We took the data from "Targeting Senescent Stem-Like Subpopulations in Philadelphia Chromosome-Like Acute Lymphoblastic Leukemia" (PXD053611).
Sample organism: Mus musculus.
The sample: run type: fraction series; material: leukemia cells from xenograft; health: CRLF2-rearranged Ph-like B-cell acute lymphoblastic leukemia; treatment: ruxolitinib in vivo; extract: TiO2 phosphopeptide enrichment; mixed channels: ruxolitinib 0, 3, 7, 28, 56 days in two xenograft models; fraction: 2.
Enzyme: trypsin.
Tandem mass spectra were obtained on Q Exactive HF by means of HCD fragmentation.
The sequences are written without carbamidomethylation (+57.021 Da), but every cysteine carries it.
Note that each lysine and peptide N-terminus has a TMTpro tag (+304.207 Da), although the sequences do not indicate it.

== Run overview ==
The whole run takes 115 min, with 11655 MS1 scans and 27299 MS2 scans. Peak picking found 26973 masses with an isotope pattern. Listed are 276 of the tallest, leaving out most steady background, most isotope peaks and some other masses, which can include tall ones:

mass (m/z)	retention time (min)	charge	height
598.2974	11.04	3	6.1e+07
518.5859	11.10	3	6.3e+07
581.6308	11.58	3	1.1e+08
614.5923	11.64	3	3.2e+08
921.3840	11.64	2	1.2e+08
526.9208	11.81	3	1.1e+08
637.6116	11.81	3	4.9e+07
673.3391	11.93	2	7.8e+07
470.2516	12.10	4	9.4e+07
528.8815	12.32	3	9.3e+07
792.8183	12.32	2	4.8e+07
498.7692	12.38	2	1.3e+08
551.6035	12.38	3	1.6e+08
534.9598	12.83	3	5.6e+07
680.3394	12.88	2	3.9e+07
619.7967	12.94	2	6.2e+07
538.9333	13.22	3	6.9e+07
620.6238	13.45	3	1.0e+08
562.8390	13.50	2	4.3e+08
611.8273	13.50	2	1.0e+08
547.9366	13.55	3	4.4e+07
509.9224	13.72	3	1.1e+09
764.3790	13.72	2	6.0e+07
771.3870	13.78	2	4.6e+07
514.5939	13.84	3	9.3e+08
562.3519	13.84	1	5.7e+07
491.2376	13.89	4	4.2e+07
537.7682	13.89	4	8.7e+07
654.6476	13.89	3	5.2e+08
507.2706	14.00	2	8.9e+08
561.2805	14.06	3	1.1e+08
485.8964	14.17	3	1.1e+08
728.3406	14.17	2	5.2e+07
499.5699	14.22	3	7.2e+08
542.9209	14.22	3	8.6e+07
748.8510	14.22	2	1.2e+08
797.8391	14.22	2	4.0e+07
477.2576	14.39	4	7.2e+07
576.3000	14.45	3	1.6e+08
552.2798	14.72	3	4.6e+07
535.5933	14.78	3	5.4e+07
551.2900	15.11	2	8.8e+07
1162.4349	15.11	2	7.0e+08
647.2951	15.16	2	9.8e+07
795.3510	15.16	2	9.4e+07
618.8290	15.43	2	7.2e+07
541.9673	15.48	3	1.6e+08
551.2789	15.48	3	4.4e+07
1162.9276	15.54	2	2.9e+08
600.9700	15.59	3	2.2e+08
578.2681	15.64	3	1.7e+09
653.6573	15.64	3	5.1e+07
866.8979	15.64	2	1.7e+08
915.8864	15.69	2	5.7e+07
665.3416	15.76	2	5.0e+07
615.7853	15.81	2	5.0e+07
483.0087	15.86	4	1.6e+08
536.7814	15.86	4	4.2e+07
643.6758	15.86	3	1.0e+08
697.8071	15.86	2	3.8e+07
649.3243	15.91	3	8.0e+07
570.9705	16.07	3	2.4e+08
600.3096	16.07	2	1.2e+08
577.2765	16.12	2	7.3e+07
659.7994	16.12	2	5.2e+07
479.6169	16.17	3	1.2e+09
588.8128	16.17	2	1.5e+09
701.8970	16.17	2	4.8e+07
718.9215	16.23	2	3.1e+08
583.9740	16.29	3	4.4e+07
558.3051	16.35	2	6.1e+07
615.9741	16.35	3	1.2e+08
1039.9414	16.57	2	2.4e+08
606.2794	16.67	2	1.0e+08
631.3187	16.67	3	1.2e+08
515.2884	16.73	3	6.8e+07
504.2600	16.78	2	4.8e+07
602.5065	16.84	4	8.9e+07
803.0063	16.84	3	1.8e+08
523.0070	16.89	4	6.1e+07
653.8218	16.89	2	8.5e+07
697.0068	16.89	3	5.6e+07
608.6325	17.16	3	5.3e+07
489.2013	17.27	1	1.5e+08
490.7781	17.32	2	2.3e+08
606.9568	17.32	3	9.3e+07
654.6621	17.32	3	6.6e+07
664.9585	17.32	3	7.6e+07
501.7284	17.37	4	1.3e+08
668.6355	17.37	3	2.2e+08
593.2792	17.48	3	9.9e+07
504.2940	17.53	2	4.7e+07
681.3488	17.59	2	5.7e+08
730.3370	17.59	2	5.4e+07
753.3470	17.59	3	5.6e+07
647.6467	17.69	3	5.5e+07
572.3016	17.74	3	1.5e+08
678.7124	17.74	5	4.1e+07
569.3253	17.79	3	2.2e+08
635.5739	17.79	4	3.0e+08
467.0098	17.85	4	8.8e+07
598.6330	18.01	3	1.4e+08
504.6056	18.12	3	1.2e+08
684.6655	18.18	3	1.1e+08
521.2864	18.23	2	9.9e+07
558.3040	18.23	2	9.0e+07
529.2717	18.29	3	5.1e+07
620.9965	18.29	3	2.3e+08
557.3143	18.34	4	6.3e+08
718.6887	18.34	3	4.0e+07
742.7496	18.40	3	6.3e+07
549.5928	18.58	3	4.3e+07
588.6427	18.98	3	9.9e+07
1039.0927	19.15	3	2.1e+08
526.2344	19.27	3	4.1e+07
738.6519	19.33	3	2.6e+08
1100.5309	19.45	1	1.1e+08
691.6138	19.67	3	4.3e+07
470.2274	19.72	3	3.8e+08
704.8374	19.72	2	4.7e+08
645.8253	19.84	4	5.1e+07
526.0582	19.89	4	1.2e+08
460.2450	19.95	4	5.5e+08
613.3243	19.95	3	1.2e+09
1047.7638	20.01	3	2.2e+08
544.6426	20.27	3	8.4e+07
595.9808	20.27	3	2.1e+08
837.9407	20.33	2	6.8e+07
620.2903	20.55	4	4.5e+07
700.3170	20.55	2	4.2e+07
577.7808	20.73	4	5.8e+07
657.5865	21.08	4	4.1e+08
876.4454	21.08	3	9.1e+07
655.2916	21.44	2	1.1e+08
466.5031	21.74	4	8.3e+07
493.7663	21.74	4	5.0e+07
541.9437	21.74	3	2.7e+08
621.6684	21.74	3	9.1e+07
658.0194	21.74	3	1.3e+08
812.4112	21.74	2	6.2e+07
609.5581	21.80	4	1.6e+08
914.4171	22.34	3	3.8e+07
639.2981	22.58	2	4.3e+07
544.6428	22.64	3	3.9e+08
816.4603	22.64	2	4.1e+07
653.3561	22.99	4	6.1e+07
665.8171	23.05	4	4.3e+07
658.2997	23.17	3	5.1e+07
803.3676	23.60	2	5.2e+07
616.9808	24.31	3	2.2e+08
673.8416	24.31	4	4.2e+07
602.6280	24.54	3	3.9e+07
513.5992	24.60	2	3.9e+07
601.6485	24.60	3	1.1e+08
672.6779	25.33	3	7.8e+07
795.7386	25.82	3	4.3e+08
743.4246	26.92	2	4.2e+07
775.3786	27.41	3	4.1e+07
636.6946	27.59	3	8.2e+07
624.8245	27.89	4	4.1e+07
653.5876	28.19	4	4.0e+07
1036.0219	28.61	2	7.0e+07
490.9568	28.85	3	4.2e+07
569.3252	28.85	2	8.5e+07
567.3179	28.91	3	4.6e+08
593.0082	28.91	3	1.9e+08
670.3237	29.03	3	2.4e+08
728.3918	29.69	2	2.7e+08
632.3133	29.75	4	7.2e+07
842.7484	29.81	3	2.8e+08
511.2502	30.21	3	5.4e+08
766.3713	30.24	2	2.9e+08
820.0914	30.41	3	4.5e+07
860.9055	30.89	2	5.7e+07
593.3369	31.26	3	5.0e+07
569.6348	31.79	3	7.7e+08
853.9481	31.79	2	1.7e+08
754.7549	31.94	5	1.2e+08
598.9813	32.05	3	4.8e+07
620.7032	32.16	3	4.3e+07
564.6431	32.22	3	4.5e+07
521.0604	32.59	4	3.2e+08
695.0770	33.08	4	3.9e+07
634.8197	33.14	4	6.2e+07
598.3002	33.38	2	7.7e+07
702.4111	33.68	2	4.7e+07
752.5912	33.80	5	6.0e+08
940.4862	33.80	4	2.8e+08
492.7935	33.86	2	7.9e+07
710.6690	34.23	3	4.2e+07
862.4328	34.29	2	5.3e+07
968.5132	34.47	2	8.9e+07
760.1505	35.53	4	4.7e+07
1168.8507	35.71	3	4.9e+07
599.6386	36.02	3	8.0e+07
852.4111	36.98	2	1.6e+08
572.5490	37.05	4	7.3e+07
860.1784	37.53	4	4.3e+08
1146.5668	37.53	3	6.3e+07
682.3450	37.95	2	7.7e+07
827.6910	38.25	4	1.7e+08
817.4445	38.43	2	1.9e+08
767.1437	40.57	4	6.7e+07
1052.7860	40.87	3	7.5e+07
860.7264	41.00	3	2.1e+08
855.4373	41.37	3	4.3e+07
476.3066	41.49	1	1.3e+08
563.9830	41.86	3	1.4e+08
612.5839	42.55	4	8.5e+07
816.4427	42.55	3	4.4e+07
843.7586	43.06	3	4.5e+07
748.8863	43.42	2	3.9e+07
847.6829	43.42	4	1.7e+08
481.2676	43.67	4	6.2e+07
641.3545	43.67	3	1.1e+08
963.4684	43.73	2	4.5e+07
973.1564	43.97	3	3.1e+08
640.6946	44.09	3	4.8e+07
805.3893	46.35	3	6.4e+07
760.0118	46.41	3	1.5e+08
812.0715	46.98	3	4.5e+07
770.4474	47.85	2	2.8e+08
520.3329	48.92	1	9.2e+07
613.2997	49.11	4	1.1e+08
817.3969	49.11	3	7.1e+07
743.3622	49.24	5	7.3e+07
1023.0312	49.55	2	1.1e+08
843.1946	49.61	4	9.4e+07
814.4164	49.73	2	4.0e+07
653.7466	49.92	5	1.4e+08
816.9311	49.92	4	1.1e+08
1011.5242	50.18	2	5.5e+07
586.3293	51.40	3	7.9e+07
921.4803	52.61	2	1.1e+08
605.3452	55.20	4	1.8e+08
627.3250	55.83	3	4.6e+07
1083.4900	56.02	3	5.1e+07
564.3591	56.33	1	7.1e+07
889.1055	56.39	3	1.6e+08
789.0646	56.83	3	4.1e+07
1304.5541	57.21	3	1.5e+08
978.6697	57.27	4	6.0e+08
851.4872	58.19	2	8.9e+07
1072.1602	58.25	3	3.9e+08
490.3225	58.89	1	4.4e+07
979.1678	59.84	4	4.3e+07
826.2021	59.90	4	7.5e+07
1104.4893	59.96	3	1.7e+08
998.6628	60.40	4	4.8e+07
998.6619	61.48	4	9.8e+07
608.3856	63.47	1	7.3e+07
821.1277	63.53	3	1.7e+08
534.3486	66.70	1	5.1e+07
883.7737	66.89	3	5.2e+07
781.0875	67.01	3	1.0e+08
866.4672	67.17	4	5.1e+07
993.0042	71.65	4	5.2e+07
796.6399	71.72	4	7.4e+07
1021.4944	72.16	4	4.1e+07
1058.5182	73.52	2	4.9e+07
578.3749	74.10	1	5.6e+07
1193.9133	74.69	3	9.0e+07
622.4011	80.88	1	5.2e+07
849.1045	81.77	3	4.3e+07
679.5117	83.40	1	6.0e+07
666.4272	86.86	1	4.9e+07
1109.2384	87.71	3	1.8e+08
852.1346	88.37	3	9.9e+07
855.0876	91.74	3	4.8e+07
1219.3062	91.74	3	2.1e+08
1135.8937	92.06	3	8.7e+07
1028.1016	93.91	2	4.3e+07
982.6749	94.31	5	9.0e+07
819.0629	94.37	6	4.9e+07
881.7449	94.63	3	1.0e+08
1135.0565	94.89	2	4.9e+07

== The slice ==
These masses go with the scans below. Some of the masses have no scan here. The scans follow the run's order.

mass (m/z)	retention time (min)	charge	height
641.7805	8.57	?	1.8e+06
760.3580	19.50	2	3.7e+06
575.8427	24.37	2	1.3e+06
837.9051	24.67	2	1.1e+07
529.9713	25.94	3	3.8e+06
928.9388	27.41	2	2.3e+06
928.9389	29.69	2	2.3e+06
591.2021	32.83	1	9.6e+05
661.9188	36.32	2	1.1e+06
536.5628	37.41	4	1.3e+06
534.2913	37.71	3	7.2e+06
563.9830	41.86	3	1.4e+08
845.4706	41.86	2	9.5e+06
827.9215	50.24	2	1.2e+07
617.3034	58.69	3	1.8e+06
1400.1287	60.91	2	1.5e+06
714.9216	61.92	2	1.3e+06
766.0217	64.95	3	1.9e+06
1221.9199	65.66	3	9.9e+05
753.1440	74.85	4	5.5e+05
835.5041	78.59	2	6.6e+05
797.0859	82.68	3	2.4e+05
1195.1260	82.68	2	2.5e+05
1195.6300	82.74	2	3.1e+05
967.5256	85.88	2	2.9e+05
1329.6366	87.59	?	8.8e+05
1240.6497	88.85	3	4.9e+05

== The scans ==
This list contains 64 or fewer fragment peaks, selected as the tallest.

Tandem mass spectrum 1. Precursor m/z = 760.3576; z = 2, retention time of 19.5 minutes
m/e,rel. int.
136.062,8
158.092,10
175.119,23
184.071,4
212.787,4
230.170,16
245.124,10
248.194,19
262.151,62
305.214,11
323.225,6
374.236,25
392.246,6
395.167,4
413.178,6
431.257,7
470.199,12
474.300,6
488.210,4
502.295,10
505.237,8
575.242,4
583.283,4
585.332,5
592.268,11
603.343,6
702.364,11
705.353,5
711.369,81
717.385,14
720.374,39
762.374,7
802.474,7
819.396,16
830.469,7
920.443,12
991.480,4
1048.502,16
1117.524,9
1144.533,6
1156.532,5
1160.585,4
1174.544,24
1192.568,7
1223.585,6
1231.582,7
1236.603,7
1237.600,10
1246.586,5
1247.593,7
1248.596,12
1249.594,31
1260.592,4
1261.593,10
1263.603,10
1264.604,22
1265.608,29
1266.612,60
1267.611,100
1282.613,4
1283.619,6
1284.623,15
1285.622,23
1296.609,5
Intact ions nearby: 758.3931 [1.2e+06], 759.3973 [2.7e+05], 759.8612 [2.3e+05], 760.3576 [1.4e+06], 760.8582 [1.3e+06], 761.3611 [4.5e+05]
Suggested sequence: S[+79.9663]GATGGLSGGESR
Confidence in the match: secure, 99%
Other candidates: none in contention
Peaks accounted for: 158.092 (y1-NH3), 175.119 (y1), 245.124 (y2-NH3), 262.151 (y2), 305.214 (whole tag), 431.257 (b2-H3PO4), 488.210 (y5-NH3), 502.295 (b3-H3PO4), 505.237 (y5), 575.242 (y6-NH3), 592.268 (y6), 603.343 (b4-H3PO4), 705.353 (y7), 711.369 (p-H3PO4^2), 717.385 (b6-H3PO4), 762.374 (y8), 819.396 (y9), 830.469 (b7-H3PO4), 920.443 (y10), 991.480 (y11), 1048.502 (y12), 1160.585 (b11-H3PO4)

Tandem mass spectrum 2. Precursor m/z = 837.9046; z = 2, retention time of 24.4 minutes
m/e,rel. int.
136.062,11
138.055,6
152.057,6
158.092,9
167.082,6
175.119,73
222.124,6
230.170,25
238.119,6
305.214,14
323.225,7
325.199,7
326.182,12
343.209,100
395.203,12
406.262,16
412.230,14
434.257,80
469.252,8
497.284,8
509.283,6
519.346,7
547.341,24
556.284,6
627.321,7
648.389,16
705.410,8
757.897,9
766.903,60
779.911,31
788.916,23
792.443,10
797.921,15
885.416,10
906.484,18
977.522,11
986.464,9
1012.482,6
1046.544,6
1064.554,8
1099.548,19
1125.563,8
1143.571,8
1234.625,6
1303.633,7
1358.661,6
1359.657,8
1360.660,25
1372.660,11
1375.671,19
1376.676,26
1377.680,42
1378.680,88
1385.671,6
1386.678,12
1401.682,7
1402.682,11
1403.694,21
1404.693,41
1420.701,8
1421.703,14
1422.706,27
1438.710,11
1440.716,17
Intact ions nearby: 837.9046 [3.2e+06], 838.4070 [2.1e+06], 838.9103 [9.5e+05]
Suggested sequence: ELTGSNASTS[+79.9663]PAR
Confidence in the match: secure, 98%
Other candidates: none in contention
Peaks accounted for: 158.092 (y1-NH3), 175.119 (y1), 305.214 (whole tag), 325.199 (y3-H2O), 326.182 (y3-NH3), 343.209 (y3), 406.262 (a1), 412.230 (y4-H3PO4), 434.257 (b1), 519.346 (a2), 547.341 (b2), 648.389 (b3), 705.410 (b4), 788.916 (p-H3PO4^2), 792.443 (b5), 906.484 (b6), 977.522 (b7), 1046.544 (b8-H2O), 1064.554 (b8), 1143.571 (y12-H3PO4), 1234.625 (b10-H3PO4)

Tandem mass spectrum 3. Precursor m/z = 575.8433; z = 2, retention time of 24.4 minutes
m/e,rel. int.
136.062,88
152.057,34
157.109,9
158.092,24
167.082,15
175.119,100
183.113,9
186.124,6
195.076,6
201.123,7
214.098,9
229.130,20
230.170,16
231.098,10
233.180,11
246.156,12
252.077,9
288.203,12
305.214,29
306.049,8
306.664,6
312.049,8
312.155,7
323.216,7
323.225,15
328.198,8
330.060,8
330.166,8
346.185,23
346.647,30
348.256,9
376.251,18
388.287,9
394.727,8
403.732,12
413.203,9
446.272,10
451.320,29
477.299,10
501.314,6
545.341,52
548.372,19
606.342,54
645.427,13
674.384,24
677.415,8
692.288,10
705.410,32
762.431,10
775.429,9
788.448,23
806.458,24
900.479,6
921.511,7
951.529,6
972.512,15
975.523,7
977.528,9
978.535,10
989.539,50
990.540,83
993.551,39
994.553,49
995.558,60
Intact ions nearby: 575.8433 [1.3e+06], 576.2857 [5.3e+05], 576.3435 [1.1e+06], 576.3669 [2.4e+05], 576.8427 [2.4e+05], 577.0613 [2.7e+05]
Suggested sequence: ATEVTVAR
Confidence in the match: secure, 99%
Other candidates: none in contention
Peaks accounted for: 157.109 (y1-H2O), 158.092 (y1-NH3), 175.119 (y1), 229.130 (y2-NH3), 246.156 (y2), 305.214 (whole tag), 312.155 (int(TEV-H2O)), 328.198 (y3-NH3), 330.166 (int(TEV)), 348.256 (a1), 376.251 (b1), 446.272 (y4), 477.299 (b2), 545.341 (y5), 606.342 (b3), 674.384 (y6), 677.415 (a4), 705.410 (b4), 775.429 (y7), 788.448 (b5-H2O), 806.458 (b5)

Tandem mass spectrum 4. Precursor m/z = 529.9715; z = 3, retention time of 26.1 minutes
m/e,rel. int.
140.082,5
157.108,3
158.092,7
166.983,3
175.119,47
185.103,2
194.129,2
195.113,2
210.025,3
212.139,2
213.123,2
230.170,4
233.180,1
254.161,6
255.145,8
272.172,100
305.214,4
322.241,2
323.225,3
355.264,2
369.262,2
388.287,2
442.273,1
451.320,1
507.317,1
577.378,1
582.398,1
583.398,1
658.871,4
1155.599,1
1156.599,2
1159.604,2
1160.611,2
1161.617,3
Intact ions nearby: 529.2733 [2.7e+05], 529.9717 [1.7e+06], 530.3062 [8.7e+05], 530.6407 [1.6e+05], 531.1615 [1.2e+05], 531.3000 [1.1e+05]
Suggested sequence: KFESTDPR
Confidence in the match: probable, 95%
Other candidates: none in contention
Peaks accounted for: 157.108 (y1-H2O), 158.092 (y1-NH3), 175.119 (y1), 254.161 (y2-H2O), 255.145 (y2-NH3), 272.172 (y2), 305.214 (whole tag), 369.262 (b1^2), 507.317 (b3^2), 658.871 (b6^2)

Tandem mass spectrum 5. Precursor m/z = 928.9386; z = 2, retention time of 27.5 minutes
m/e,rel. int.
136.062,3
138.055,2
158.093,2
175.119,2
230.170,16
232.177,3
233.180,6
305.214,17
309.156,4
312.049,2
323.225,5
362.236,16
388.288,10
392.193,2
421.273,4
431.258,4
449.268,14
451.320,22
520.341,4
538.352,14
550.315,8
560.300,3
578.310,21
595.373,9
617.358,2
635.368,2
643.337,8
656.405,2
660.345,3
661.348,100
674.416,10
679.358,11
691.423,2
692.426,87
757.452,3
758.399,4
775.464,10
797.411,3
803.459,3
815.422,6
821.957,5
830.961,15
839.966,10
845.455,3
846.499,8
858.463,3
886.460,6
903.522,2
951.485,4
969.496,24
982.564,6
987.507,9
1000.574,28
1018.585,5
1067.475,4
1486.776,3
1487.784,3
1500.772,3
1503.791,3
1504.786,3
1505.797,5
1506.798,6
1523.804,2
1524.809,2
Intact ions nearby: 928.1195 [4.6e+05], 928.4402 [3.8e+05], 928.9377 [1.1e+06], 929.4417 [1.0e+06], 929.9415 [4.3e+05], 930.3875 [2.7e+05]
Suggested sequence: GSET[+79.9663]PGAT[+79.9663]PGSK
Confidence in the match: secure, 99%
Other candidates: none in contention
Peaks accounted for: 305.214 (whole tag), 362.236 (b1), 421.273 (a2), 431.258 (b2-H2O), 449.268 (b2), 451.320 (y1), 520.341 (y2-H2O), 538.352 (y2), 550.315 (a3), 560.300 (b3-H2O), 578.310 (b3), 595.373 (y3), 661.348 (b4-H3PO4), 674.416 (y4-H2O), 692.426 (y4), 758.399 (b5-H3PO4), 775.464 (y5-H3PO4), 815.422 (b6-H3PO4), 846.499 (y6-H3PO4), 886.460 (b7-H3PO4), 903.522 (y7-H3PO4), 1000.574 (y8-H3PO4), 1067.475 (b8-H3PO4)

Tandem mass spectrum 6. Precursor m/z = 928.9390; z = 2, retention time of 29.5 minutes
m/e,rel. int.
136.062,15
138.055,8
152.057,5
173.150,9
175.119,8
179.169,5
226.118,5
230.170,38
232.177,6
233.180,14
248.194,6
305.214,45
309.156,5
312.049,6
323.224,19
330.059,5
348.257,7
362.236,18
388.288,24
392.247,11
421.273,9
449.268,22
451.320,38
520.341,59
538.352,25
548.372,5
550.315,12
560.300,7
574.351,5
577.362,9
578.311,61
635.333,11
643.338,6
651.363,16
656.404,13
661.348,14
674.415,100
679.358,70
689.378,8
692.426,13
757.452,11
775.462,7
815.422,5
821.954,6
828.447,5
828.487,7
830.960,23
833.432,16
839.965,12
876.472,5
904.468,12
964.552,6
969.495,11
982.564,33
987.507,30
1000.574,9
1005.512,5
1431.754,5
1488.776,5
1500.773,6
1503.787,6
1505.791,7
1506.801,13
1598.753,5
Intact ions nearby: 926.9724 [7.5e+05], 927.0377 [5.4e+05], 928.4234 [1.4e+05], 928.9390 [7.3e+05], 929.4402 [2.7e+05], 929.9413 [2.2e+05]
The same precursor as scan 5, but 2 min later. A modification may sit on another residue here, which would move the fragments between the two sites. The peaks in common include scan 5's b1, b2, b3 and y1.
Suggested sequence: GSETPGAT[+79.9663]PGS[+79.9663]K
Confidence in the match: secure, 98%
Other candidates: none in contention
Peaks accounted for: 226.118 (int(PGA)), 305.214 (whole tag), 362.236 (b1), 421.273 (a2), 449.268 (b2), 451.320 (y1), 520.341 (y2-H3PO4), 550.315 (a3), 560.300 (b3-H2O), 577.362 (y3-H3PO4), 578.311 (b3), 651.363 (a4), 661.348 (b4-H2O), 674.415 (y4-H3PO4), 679.358 (b4), 815.422 (b6-H2O), 833.432 (b6), 876.472 (a7), 904.468 (b7), 987.507 (b8-H3PO4)

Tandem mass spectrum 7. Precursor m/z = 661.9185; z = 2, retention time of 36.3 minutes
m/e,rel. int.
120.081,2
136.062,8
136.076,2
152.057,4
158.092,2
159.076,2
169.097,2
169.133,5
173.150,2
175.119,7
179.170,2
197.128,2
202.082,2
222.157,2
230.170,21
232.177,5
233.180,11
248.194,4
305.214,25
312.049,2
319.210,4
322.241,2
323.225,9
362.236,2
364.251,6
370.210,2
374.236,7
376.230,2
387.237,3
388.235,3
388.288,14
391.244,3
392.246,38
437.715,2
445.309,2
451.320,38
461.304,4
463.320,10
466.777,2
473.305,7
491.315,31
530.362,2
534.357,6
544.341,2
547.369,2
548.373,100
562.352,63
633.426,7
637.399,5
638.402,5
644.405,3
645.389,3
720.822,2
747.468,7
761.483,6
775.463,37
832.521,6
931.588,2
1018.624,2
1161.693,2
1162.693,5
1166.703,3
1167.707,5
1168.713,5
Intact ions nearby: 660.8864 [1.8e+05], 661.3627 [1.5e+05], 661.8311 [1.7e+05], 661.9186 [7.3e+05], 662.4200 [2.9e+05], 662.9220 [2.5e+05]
Suggested sequence: SVAVNPK
Confidence in the match: secure, 98%
Other candidates: none in contention
Peaks accounted for: 305.214 (whole tag), 364.251 (a1), 392.246 (b1), 451.320 (y1), 463.320 (a2), 473.305 (b2-H2O), 491.315 (b2), 530.362 (y2-H2O), 534.357 (a3), 544.341 (b3-H2O), 548.373 (y2), 562.352 (b3), 644.405 (y3-H2O), 645.389 (y3-NH3), 747.468 (a5), 761.483 (y4), 775.463 (b5), 832.521 (y5), 931.588 (y6)

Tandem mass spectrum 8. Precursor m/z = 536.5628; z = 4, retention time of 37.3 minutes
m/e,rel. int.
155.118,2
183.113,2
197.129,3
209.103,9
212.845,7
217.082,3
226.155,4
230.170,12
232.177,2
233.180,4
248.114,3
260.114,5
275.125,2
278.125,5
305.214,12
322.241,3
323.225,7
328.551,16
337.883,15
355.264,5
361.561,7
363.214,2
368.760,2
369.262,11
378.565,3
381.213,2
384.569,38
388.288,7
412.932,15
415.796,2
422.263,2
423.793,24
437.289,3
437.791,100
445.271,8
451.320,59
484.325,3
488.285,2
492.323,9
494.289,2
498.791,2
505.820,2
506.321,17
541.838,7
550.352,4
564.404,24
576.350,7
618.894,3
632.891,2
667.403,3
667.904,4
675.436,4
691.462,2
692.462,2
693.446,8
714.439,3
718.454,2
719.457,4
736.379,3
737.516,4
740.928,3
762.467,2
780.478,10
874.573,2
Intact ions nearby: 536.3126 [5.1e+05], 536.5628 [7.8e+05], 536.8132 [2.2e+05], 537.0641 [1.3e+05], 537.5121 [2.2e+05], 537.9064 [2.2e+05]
Suggested sequence: KHHAS[+79.9663]ISELK as its M+1 isotope
Confidence in the match: secure, 99%
Other candidates: none in contention
Peaks accounted for: 209.103 (int(HA)), 217.082 (int(SE)), 275.125 (int(HH)), 305.214 (whole tag), 337.883 (b3^3), 361.561 (b4^3), 369.262 (b1^2), 437.791 (b2^2), 451.320 (y1), 506.321 (b3^2), 541.838 (b4^2), 564.404 (y2), 576.350 (b5-H3PO4^2), 632.891 (b6-H3PO4^2), 675.436 (y3-H2O), 693.446 (y3), 737.516 (b1), 740.928 (b8-H3PO4^2), 762.467 (y4-H2O), 780.478 (y4), 874.573 (b2)

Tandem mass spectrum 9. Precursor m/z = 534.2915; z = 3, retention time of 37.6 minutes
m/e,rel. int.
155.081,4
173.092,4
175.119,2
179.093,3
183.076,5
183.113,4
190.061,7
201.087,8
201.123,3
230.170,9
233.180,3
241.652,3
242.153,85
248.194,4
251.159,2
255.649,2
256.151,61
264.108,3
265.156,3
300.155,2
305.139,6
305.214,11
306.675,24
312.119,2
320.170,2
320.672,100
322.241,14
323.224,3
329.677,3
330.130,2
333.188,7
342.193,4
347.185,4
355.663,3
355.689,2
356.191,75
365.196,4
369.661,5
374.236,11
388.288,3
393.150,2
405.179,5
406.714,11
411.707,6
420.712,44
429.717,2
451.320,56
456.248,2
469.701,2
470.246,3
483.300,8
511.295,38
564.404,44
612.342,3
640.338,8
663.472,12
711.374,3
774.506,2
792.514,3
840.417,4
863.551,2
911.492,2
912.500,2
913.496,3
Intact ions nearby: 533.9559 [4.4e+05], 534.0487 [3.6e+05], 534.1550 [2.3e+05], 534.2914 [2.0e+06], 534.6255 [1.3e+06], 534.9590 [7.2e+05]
Suggested sequence: S[+79.9663]HEAEVLK
Confidence in the match: secure, 99%
Other candidates: none in contention
Peaks accounted for: 173.092 (int(EA-CO)), 183.076 (int(EA-H2O)), 201.087 (int(EA)), 256.151 (b2-H3PO4^2), 300.155 (int(AEV)), 305.139 (b2^2), 305.214 (whole tag), 312.119 (int(EAE-H2O)), 320.672 (b3-H3PO4^2), 330.130 (int(EAE)), 356.191 (b4-H3PO4^2), 369.661 (b3^2), 405.179 (b4^2), 420.712 (b5-H3PO4^2), 451.320 (y1), 469.701 (b5^2), 470.246 (b6-H3PO4^2), 511.295 (b2-H3PO4), 564.404 (y2), 640.338 (b3-H3PO4), 663.472 (y3), 711.374 (b4-H3PO4), 774.506 (y4-H2O), 792.514 (y4), 840.417 (b5-H3PO4), 863.551 (y5)

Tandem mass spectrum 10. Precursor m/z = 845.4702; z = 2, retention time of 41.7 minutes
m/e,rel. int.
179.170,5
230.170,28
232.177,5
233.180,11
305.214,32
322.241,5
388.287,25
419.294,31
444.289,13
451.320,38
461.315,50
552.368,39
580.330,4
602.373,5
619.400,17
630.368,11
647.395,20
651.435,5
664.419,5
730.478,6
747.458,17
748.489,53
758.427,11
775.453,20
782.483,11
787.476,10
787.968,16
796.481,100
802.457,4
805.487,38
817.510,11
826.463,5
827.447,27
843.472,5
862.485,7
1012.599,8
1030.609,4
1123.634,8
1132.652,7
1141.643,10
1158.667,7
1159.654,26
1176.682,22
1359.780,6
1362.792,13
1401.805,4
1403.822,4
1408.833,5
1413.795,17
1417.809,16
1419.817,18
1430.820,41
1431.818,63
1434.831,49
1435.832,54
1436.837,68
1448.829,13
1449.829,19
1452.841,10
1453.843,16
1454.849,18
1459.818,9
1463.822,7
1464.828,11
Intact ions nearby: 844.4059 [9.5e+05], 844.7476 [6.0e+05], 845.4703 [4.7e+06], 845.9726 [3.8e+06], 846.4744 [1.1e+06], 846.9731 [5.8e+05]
Suggested sequence: RWQS[+79.9663]PVTK
Confidence in the match: secure, 99%
Other candidates: none in contention
Peaks accounted for: 305.214 (whole tag), 451.320 (y1), 461.315 (b1), 552.368 (y2), 619.400 (a2), 630.368 (b2-NH3), 647.395 (b2), 651.435 (y3), 730.478 (y4-H2O), 747.458 (a3), 748.489 (y4), 758.427 (b3-NH3), 775.453 (b3), 796.481 (p-H3PO4^2), 817.510 (y5-H3PO4), 1141.643 (b7-H3PO4)

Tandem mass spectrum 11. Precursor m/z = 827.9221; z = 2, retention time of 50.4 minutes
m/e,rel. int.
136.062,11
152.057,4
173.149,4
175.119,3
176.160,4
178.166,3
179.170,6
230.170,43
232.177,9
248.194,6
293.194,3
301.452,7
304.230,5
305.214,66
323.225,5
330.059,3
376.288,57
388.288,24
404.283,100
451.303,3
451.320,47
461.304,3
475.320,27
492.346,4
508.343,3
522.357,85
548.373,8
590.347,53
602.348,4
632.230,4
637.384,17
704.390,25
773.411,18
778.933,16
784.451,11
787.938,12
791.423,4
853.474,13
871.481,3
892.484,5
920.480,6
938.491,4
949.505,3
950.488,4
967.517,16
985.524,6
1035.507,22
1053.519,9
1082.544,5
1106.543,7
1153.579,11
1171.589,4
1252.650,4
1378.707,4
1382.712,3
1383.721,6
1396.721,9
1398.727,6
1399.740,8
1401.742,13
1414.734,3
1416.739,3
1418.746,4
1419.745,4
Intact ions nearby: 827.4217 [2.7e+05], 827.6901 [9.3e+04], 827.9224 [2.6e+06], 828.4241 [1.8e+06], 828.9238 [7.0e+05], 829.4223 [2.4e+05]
Suggested sequence: VADNS[+79.9663]FDAK
Confidence in the match: secure, 99%
Other candidates: none in contention
Peaks accounted for: 305.214 (whole tag), 376.288 (a1), 404.283 (b1), 451.320 (y1), 475.320 (b2), 522.357 (y2), 590.347 (b3), 637.384 (y3), 704.390 (b4), 773.411 (b5-H3PO4), 778.933 (p-H3PO4^2), 784.451 (y4), 853.474 (y5-H3PO4), 920.480 (b6-H3PO4), 967.517 (y6-H3PO4), 1035.507 (b7-H3PO4), 1082.544 (y7-H3PO4), 1106.543 (b8-H3PO4), 1153.579 (y8-H3PO4)

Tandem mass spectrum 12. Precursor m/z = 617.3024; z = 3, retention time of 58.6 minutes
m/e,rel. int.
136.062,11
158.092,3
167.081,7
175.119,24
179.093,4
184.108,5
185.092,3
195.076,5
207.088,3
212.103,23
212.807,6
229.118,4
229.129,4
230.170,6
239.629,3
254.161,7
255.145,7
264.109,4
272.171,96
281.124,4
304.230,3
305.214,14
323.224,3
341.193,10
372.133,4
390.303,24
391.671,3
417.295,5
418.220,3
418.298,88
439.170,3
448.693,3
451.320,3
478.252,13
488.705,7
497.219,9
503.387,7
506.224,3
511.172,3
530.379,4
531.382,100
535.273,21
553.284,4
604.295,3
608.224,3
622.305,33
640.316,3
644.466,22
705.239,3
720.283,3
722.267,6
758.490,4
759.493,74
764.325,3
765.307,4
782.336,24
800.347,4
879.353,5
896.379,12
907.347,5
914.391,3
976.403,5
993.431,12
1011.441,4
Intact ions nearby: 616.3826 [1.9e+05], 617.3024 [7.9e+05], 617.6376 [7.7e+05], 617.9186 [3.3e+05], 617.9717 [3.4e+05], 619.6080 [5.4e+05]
Suggested sequence: LLIDPNCSGHS[+79.9663]PR
Confidence in the match: secure, 99%
Other candidates: none in contention
Peaks accounted for: 158.092 (y1-NH3), 175.119 (y1), 184.108 (int(PN-CO)), 212.103 (int(PN)), 229.118 (int(ID)), 239.629 (y4-H3PO4^2), 254.161 (y2-H2O), 255.145 (y2-NH3), 272.171 (y2), 305.214 (whole tag), 341.193 (y3-H3PO4), 372.133 (int(PNC)), 390.303 (a1), 391.671 (y7-H3PO4^2), 418.298 (b1), 439.170 (y3), 448.693 (y8-H3PO4^2), 478.252 (y4-H3PO4), 497.219 (y9-H3PO4^2), 503.387 (a2), 531.382 (b2), 535.273 (y5-H3PO4), 622.305 (y6-H3PO4), 644.466 (b3), 720.283 (y6), 759.493 (b4), 782.336 (y7-H3PO4), 896.379 (y8-H3PO4), 993.431 (y9-H3PO4)

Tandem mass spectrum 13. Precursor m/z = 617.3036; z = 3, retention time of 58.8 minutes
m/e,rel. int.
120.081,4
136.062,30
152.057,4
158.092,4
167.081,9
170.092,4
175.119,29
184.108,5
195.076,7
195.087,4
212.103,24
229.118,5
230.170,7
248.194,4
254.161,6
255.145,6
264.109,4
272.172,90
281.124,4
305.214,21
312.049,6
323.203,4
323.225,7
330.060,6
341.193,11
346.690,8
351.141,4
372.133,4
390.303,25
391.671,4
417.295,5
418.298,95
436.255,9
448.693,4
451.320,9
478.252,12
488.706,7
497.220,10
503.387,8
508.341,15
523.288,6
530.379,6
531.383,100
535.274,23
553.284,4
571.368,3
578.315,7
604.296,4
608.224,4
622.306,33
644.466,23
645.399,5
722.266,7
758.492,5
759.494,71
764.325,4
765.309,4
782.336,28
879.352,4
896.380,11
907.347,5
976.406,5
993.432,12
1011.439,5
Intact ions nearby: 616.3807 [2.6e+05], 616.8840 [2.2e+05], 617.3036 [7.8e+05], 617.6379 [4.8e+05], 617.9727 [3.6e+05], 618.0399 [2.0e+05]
The same precursor as scan 12 and at about the same time. Shared peaks include that scan's b1, b2, b3, b4, y1 and y2.
Suggested sequence: LLIDPNCSGHS[+79.9663]PR
Confidence in the match: secure, 99%
Other candidates: none in contention
Peaks accounted for: 158.092 (y1-NH3), 175.119 (y1), 184.108 (int(PN-CO)), 195.087 (int(GH)), 212.103 (int(PN)), 229.118 (int(ID)), 254.161 (y2-H2O), 255.145 (y2-NH3), 272.172 (y2), 305.214 (whole tag), 341.193 (y3-H3PO4), 372.133 (int(PNC)), 390.303 (a1), 391.671 (y7-H3PO4^2), 418.298 (b1), 448.693 (y8-H3PO4^2), 478.252 (y4-H3PO4), 497.220 (y9-H3PO4^2), 503.387 (a2), 531.383 (b2), 535.274 (y5-H3PO4), 622.306 (y6-H3PO4), 644.466 (b3), 759.494 (b4), 782.336 (y7-H3PO4), 896.380 (y8-H3PO4), 993.432 (y9-H3PO4)

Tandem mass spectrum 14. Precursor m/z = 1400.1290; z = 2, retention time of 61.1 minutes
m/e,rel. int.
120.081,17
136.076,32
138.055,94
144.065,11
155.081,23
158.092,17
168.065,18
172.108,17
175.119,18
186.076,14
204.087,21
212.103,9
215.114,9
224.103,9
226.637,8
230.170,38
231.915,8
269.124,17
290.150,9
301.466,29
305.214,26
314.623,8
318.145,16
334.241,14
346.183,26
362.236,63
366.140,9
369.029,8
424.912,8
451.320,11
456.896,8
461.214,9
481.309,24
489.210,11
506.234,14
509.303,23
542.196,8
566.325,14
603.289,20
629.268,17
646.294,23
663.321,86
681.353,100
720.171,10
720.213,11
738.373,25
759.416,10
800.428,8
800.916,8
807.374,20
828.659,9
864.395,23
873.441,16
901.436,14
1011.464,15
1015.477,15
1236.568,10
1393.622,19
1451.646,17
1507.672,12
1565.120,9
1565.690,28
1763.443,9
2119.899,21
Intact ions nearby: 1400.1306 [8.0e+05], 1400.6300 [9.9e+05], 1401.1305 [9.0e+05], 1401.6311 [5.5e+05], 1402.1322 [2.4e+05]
Suggested sequence: GFGDGYNGYGGGPGGGNFGGSPGYGGGR
Confidence in the match: secure, 99%
Other candidates: none in contention
Peaks accounted for: 120.081 (F immonium), 136.076 (Y immonium), 155.081 (int(GP)), 158.092 (y1-NH3), 175.119 (y1), 212.103 (int(GGP)), 215.114 (y2-NH3), 269.124 (int(GGGP)), 305.214 (whole tag), 318.145 (int(PGY)), 334.241 (a1), 346.183 (y4), 362.236 (b1), 481.309 (a2), 489.210 (int(PGYGGG)), 509.303 (b2), 566.325 (b3), 646.294 (y7-NH3), 663.321 (y7), 681.353 (b4), 738.373 (b5), 807.374 (y9), 864.395 (y10), 873.441 (a6), 901.436 (b6), 1011.464 (y11), 1015.477 (b7), 1393.622 (y16), 1507.672 (y18), 2119.899 (b21-NH3)

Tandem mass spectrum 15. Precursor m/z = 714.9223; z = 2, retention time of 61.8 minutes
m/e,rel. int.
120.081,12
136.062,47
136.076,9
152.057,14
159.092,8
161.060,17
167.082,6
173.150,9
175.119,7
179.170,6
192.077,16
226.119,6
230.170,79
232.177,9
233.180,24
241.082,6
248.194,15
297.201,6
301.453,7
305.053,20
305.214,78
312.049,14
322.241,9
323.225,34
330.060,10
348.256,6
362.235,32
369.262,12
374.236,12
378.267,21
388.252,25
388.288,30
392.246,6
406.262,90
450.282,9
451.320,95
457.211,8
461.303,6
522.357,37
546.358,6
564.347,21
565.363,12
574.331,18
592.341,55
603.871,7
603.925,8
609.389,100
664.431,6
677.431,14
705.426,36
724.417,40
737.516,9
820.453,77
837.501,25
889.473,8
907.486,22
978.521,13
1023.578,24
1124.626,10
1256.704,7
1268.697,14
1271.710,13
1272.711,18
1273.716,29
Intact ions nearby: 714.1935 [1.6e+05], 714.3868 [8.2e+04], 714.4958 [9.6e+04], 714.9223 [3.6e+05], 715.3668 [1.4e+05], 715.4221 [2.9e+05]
Suggested sequence: TWLDSAK
Confidence in the match: secure, 99%
Other candidates: none in contention
Peaks accounted for: 159.092 (W immonium), 305.214 (whole tag), 378.267 (a1), 406.262 (b1), 451.320 (y1), 522.357 (y2), 564.347 (a2), 574.331 (b2-H2O), 592.341 (b2), 609.389 (y3), 677.431 (a3), 705.426 (b3), 724.417 (y4), 820.453 (b4), 837.501 (y5), 889.473 (b5-H2O), 907.486 (b5), 978.521 (b6), 1023.578 (y6)

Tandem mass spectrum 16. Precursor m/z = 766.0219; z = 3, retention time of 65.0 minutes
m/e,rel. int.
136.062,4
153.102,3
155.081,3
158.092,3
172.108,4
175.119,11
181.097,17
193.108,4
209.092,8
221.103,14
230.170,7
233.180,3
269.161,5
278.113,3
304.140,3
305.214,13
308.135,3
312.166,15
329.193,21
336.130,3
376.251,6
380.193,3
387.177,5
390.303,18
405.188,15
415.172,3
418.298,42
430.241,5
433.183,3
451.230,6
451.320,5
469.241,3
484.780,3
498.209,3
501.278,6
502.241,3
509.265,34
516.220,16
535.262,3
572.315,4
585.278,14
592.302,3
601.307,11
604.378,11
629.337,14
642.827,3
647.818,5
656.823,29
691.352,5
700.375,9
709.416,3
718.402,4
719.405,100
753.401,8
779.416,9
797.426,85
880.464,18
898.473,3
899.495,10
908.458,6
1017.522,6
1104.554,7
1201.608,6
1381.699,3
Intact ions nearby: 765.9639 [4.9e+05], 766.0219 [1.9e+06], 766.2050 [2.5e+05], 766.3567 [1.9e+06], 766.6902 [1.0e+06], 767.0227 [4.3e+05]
Suggested sequence: IWDPT[+79.9663]PSHT[+79.9663]PAGAATPGR
Confidence in the match: probable, 95%
Other candidates: none in contention
Peaks accounted for: 155.081 (int(PG)), 158.092 (y1-NH3), 175.119 (y1), 305.214 (whole tag), 312.166 (y3-NH3), 329.193 (y3), 390.303 (a1), 418.298 (b1), 430.241 (y4), 469.241 (int(PAGAAT)), 501.278 (y5), 509.265 (y11-H3PO4^2), 572.315 (y6), 601.307 (y13-H3PO4^2), 604.378 (b2), 629.337 (y7), 700.375 (y8), 719.405 (b3), 779.416 (y9-H2O), 797.426 (y9), 880.464 (y10-H3PO4), 899.495 (b5-H3PO4), 1017.522 (y11-H3PO4), 1104.554 (y12-H3PO4), 1201.608 (y13-H3PO4)

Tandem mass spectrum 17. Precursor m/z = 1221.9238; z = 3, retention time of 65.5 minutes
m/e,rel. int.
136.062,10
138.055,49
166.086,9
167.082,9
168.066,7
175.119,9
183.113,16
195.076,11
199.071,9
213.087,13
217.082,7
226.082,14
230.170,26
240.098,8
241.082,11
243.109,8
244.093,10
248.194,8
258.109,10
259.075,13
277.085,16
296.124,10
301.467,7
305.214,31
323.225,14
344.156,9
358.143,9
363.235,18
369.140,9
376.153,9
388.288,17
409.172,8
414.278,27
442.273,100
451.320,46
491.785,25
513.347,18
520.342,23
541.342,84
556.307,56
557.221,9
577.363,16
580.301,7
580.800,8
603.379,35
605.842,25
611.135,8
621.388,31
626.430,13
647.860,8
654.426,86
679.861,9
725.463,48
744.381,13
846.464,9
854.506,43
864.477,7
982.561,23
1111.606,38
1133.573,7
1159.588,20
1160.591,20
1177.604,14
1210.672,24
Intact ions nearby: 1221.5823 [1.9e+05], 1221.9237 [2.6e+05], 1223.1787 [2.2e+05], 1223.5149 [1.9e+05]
Suggested sequence: HVIAEQEVM[+15.9949]ETNQVESIEPSENETS[+79.9663]K as its M+2 isotope
Confidence in the match: probable, 90%
Other candidates: none in contention
Peaks accounted for: 199.071 (int(ES-H2O)), 217.082 (int(ES)), 226.082 (int(EN-H2O)), 240.098 (int(EQ-H2O)), 243.109 (int(NQ)), 244.093 (int(EN)), 258.109 (int(EQ)), 259.075 (int(M[+15.9949]E-H2O)), 277.085 (int(M[+15.9949]E)), 305.214 (whole tag), 344.156 (int(TNQ)), 358.143 (int(EVM[+15.9949]-H2O)), 363.235 (b4^2), 376.153 (int(EVM[+15.9949])), 414.278 (a1), 442.273 (b1), 451.320 (y1), 491.785 (b6^2), 513.347 (a2), 520.342 (y2-H3PO4), 541.342 (b2), 556.307 (b7^2), 557.221 (int(PSENE)), 605.842 (b8^2), 621.388 (y3-H3PO4), 626.430 (a3), 654.426 (b3), 725.463 (b4), 854.506 (b5), 864.477 (y5-H3PO4), 982.561 (b6), 1111.606 (b7), 1177.604 (y8-H3PO4), 1210.672 (b8)

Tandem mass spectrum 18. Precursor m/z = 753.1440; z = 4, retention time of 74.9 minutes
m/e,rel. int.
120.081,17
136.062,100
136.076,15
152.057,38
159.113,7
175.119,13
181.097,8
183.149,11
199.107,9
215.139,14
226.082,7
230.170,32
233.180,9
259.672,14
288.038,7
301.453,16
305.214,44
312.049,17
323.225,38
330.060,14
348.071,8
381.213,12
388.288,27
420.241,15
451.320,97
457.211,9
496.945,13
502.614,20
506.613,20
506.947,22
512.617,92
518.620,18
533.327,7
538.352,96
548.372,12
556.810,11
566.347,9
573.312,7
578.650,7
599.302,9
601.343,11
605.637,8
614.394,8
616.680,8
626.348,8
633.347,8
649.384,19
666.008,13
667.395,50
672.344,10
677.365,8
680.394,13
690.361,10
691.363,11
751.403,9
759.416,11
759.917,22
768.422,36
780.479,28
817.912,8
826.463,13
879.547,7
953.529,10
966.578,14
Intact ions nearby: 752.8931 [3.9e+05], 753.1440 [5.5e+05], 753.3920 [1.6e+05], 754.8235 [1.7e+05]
Suggested sequence: no confident match

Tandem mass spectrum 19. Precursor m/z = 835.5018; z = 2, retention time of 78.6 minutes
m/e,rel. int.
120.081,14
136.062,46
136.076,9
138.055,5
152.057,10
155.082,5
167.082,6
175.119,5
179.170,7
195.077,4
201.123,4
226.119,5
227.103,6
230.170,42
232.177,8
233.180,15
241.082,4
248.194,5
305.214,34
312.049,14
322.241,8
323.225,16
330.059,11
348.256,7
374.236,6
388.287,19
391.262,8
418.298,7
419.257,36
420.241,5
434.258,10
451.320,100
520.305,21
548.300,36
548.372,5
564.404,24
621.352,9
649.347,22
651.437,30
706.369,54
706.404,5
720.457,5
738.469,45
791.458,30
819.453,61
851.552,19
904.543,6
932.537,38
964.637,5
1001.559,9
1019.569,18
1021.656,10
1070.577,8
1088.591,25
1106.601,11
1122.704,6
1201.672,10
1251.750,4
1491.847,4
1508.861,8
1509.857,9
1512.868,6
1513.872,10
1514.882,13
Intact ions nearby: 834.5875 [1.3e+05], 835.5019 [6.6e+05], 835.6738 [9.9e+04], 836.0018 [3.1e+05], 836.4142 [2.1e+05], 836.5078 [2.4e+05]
Suggested sequence: NETGLLSSIK
Confidence in the match: secure, 99%
Other candidates: none in contention
Peaks accounted for: 201.123 (int(LS)), 305.214 (whole tag), 391.262 (a1), 419.257 (b1), 451.320 (y1), 520.305 (a2), 548.300 (b2), 564.404 (y2), 621.352 (a3), 649.347 (b3), 651.437 (y3), 706.369 (b4), 720.457 (y4-H2O), 738.469 (y4), 791.458 (a5), 819.453 (b5), 851.552 (y5), 904.543 (a6), 932.537 (b6), 964.637 (y6), 1001.559 (b7-H2O), 1019.569 (b7), 1021.656 (y7), 1088.591 (b8-H2O), 1106.601 (b8), 1122.704 (y8), 1201.672 (b9-H2O), 1251.750 (y9)

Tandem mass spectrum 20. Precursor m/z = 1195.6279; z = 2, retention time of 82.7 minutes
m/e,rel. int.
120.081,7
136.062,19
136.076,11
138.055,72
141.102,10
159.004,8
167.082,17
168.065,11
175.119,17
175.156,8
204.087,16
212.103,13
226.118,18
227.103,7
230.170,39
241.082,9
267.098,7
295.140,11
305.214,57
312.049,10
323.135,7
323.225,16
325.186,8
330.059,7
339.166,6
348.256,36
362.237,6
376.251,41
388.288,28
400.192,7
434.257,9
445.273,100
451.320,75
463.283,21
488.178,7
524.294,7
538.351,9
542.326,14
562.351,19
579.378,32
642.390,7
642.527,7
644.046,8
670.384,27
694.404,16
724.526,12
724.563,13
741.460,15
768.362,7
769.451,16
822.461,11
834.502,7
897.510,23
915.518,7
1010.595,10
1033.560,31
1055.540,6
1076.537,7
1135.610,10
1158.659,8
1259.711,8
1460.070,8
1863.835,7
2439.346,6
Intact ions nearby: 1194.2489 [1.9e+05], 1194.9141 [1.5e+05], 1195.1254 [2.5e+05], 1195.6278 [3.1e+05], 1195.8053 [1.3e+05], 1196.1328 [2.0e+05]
Suggested sequence: AS[+79.9663]PQVQLFTPNGADQK as its M+1 isotope
Confidence in the match: probable, 95%
Other candidates: none in contention
Peaks accounted for: 120.081 (F immonium), 212.103 (int(PN)), 226.118 (int(PQ)), 305.214 (whole tag), 325.186 (int(PQV)), 348.256 (a1), 376.251 (b1), 445.273 (b2-H3PO4), 451.320 (y1), 542.326 (b3-H3PO4), 562.351 (y2-NH3), 579.378 (y2), 670.384 (b4-H3PO4), 694.404 (y3), 768.362 (b4), 769.451 (b5-H3PO4), 822.461 (y5), 897.510 (b6-H3PO4), 1010.595 (b7-H3PO4), 1033.560 (y7)

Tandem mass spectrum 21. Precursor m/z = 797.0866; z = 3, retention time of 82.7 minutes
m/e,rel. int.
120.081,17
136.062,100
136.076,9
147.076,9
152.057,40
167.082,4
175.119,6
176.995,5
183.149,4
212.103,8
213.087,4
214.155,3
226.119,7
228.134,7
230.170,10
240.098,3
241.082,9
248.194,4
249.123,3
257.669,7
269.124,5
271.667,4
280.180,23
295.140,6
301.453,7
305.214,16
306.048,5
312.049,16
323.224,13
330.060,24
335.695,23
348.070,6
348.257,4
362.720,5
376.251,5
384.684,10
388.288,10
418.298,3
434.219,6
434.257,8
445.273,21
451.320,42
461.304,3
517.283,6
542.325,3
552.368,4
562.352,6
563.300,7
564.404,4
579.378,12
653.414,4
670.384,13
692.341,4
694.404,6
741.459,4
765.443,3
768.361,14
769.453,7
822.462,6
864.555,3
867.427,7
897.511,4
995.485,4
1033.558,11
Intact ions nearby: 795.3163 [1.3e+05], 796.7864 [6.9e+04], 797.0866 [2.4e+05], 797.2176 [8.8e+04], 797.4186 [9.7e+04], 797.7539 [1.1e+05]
Suggested sequence: AS[+79.9663]PQVQLFTPNGADQK
Confidence in the match: secure, 99%
Other candidates: none in contention
Peaks accounted for: 120.081 (F immonium), 269.124 (int(PNG)), 305.214 (whole tag), 348.257 (a1), 376.251 (b1), 445.273 (b2-H3PO4), 451.320 (y1), 517.283 (y7^2), 542.325 (b3-H3PO4), 562.352 (y2-NH3), 579.378 (y2), 670.384 (b4-H3PO4), 694.404 (y3), 765.443 (y4), 768.361 (b4), 769.453 (b5-H3PO4), 822.462 (y5), 867.427 (b5), 897.511 (b6-H3PO4), 995.485 (b6), 1033.558 (y7)

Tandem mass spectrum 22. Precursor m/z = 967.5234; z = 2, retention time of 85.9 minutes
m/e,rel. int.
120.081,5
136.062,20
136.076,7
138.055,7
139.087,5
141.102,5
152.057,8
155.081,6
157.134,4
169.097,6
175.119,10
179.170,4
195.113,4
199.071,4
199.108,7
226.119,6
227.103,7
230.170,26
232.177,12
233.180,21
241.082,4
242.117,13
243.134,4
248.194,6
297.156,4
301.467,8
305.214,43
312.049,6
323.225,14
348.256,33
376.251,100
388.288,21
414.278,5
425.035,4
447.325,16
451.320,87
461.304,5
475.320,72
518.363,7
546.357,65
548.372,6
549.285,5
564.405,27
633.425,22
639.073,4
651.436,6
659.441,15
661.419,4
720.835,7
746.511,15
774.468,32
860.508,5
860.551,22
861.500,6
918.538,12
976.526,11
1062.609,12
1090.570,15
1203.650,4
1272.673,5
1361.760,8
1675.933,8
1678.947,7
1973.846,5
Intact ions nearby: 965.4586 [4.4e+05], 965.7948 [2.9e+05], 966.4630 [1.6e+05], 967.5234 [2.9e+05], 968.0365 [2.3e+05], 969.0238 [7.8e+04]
Suggested sequence: AVALDSDNIS[+79.9663]LK
Confidence in the match: probable, 90%
Other candidates: none in contention
Peaks accounted for: 305.214 (whole tag), 348.256 (a1), 376.251 (b1), 447.325 (a2), 451.320 (y1), 475.320 (b2), 518.363 (a3), 546.357 (b3), 564.405 (y2), 633.425 (y3-H3PO4), 659.441 (b4), 746.511 (y4-H3PO4), 774.468 (b5), 860.551 (y5-H3PO4), 861.500 (b6), 918.538 (p-H3PO4^2), 976.526 (b7), 1062.609 (y7-H3PO4), 1090.570 (b8), 1203.650 (b9), 1272.673 (b10-H3PO4), 1361.760 (y10-H3PO4)

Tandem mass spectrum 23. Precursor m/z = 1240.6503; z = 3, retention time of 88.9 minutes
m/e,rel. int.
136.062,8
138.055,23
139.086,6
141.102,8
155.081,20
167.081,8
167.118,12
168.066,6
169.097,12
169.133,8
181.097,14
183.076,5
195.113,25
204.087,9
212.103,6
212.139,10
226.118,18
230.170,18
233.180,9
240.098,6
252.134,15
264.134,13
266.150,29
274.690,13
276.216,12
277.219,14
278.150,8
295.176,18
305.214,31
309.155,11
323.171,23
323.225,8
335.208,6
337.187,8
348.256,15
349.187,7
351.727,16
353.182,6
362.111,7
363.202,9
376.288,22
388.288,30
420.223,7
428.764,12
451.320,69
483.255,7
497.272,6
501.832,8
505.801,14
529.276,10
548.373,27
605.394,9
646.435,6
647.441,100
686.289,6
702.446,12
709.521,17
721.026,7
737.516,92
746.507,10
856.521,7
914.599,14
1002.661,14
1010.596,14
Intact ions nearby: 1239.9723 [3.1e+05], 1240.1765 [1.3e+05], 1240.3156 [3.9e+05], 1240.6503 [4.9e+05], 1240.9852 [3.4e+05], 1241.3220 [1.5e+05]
Suggested sequence: unassigned

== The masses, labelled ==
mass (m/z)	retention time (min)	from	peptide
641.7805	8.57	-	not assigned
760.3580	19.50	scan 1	S[+79.9663]GATGGLSGGESR
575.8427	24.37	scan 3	ATEVTVAR
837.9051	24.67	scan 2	ELTGSNASTS[+79.9663]PAR
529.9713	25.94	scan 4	KFESTDPR
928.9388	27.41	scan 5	GSET[+79.9663]PGAT[+79.9663]PGSK
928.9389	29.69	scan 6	GSETPGAT[+79.9663]PGS[+79.9663]K
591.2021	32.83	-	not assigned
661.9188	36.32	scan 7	SVAVNPK
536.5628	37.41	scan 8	KHHAS[+79.9663]ISELK as its M+1 isotope
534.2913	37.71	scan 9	S[+79.9663]HEAEVLK
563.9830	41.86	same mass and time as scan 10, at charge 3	RWQS[+79.9663]PVTK
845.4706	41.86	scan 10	RWQS[+79.9663]PVTK
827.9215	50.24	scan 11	VADNS[+79.9663]FDAK
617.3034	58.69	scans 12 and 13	LLIDPNCSGHS[+79.9663]PR
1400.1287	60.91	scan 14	GFGDGYNGYGGGPGGGNFGGSPGYGGGR
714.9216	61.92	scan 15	TWLDSAK
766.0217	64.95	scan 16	IWDPT[+79.9663]PSHT[+79.9663]PAGAATPGR
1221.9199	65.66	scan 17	HVIAEQEVM[+15.9949]ETNQVESIEPSENETS[+79.9663]K as its M+2 isotope
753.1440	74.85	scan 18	not assigned
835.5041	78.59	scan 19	NETGLLSSIK
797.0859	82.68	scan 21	AS[+79.9663]PQVQLFTPNGADQK
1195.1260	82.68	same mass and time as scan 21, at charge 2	AS[+79.9663]PQVQLFTPNGADQK
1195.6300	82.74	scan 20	AS[+79.9663]PQVQLFTPNGADQK as its M+1 isotope
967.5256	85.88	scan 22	AVALDSDNIS[+79.9663]LK
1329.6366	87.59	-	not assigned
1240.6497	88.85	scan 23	not assigned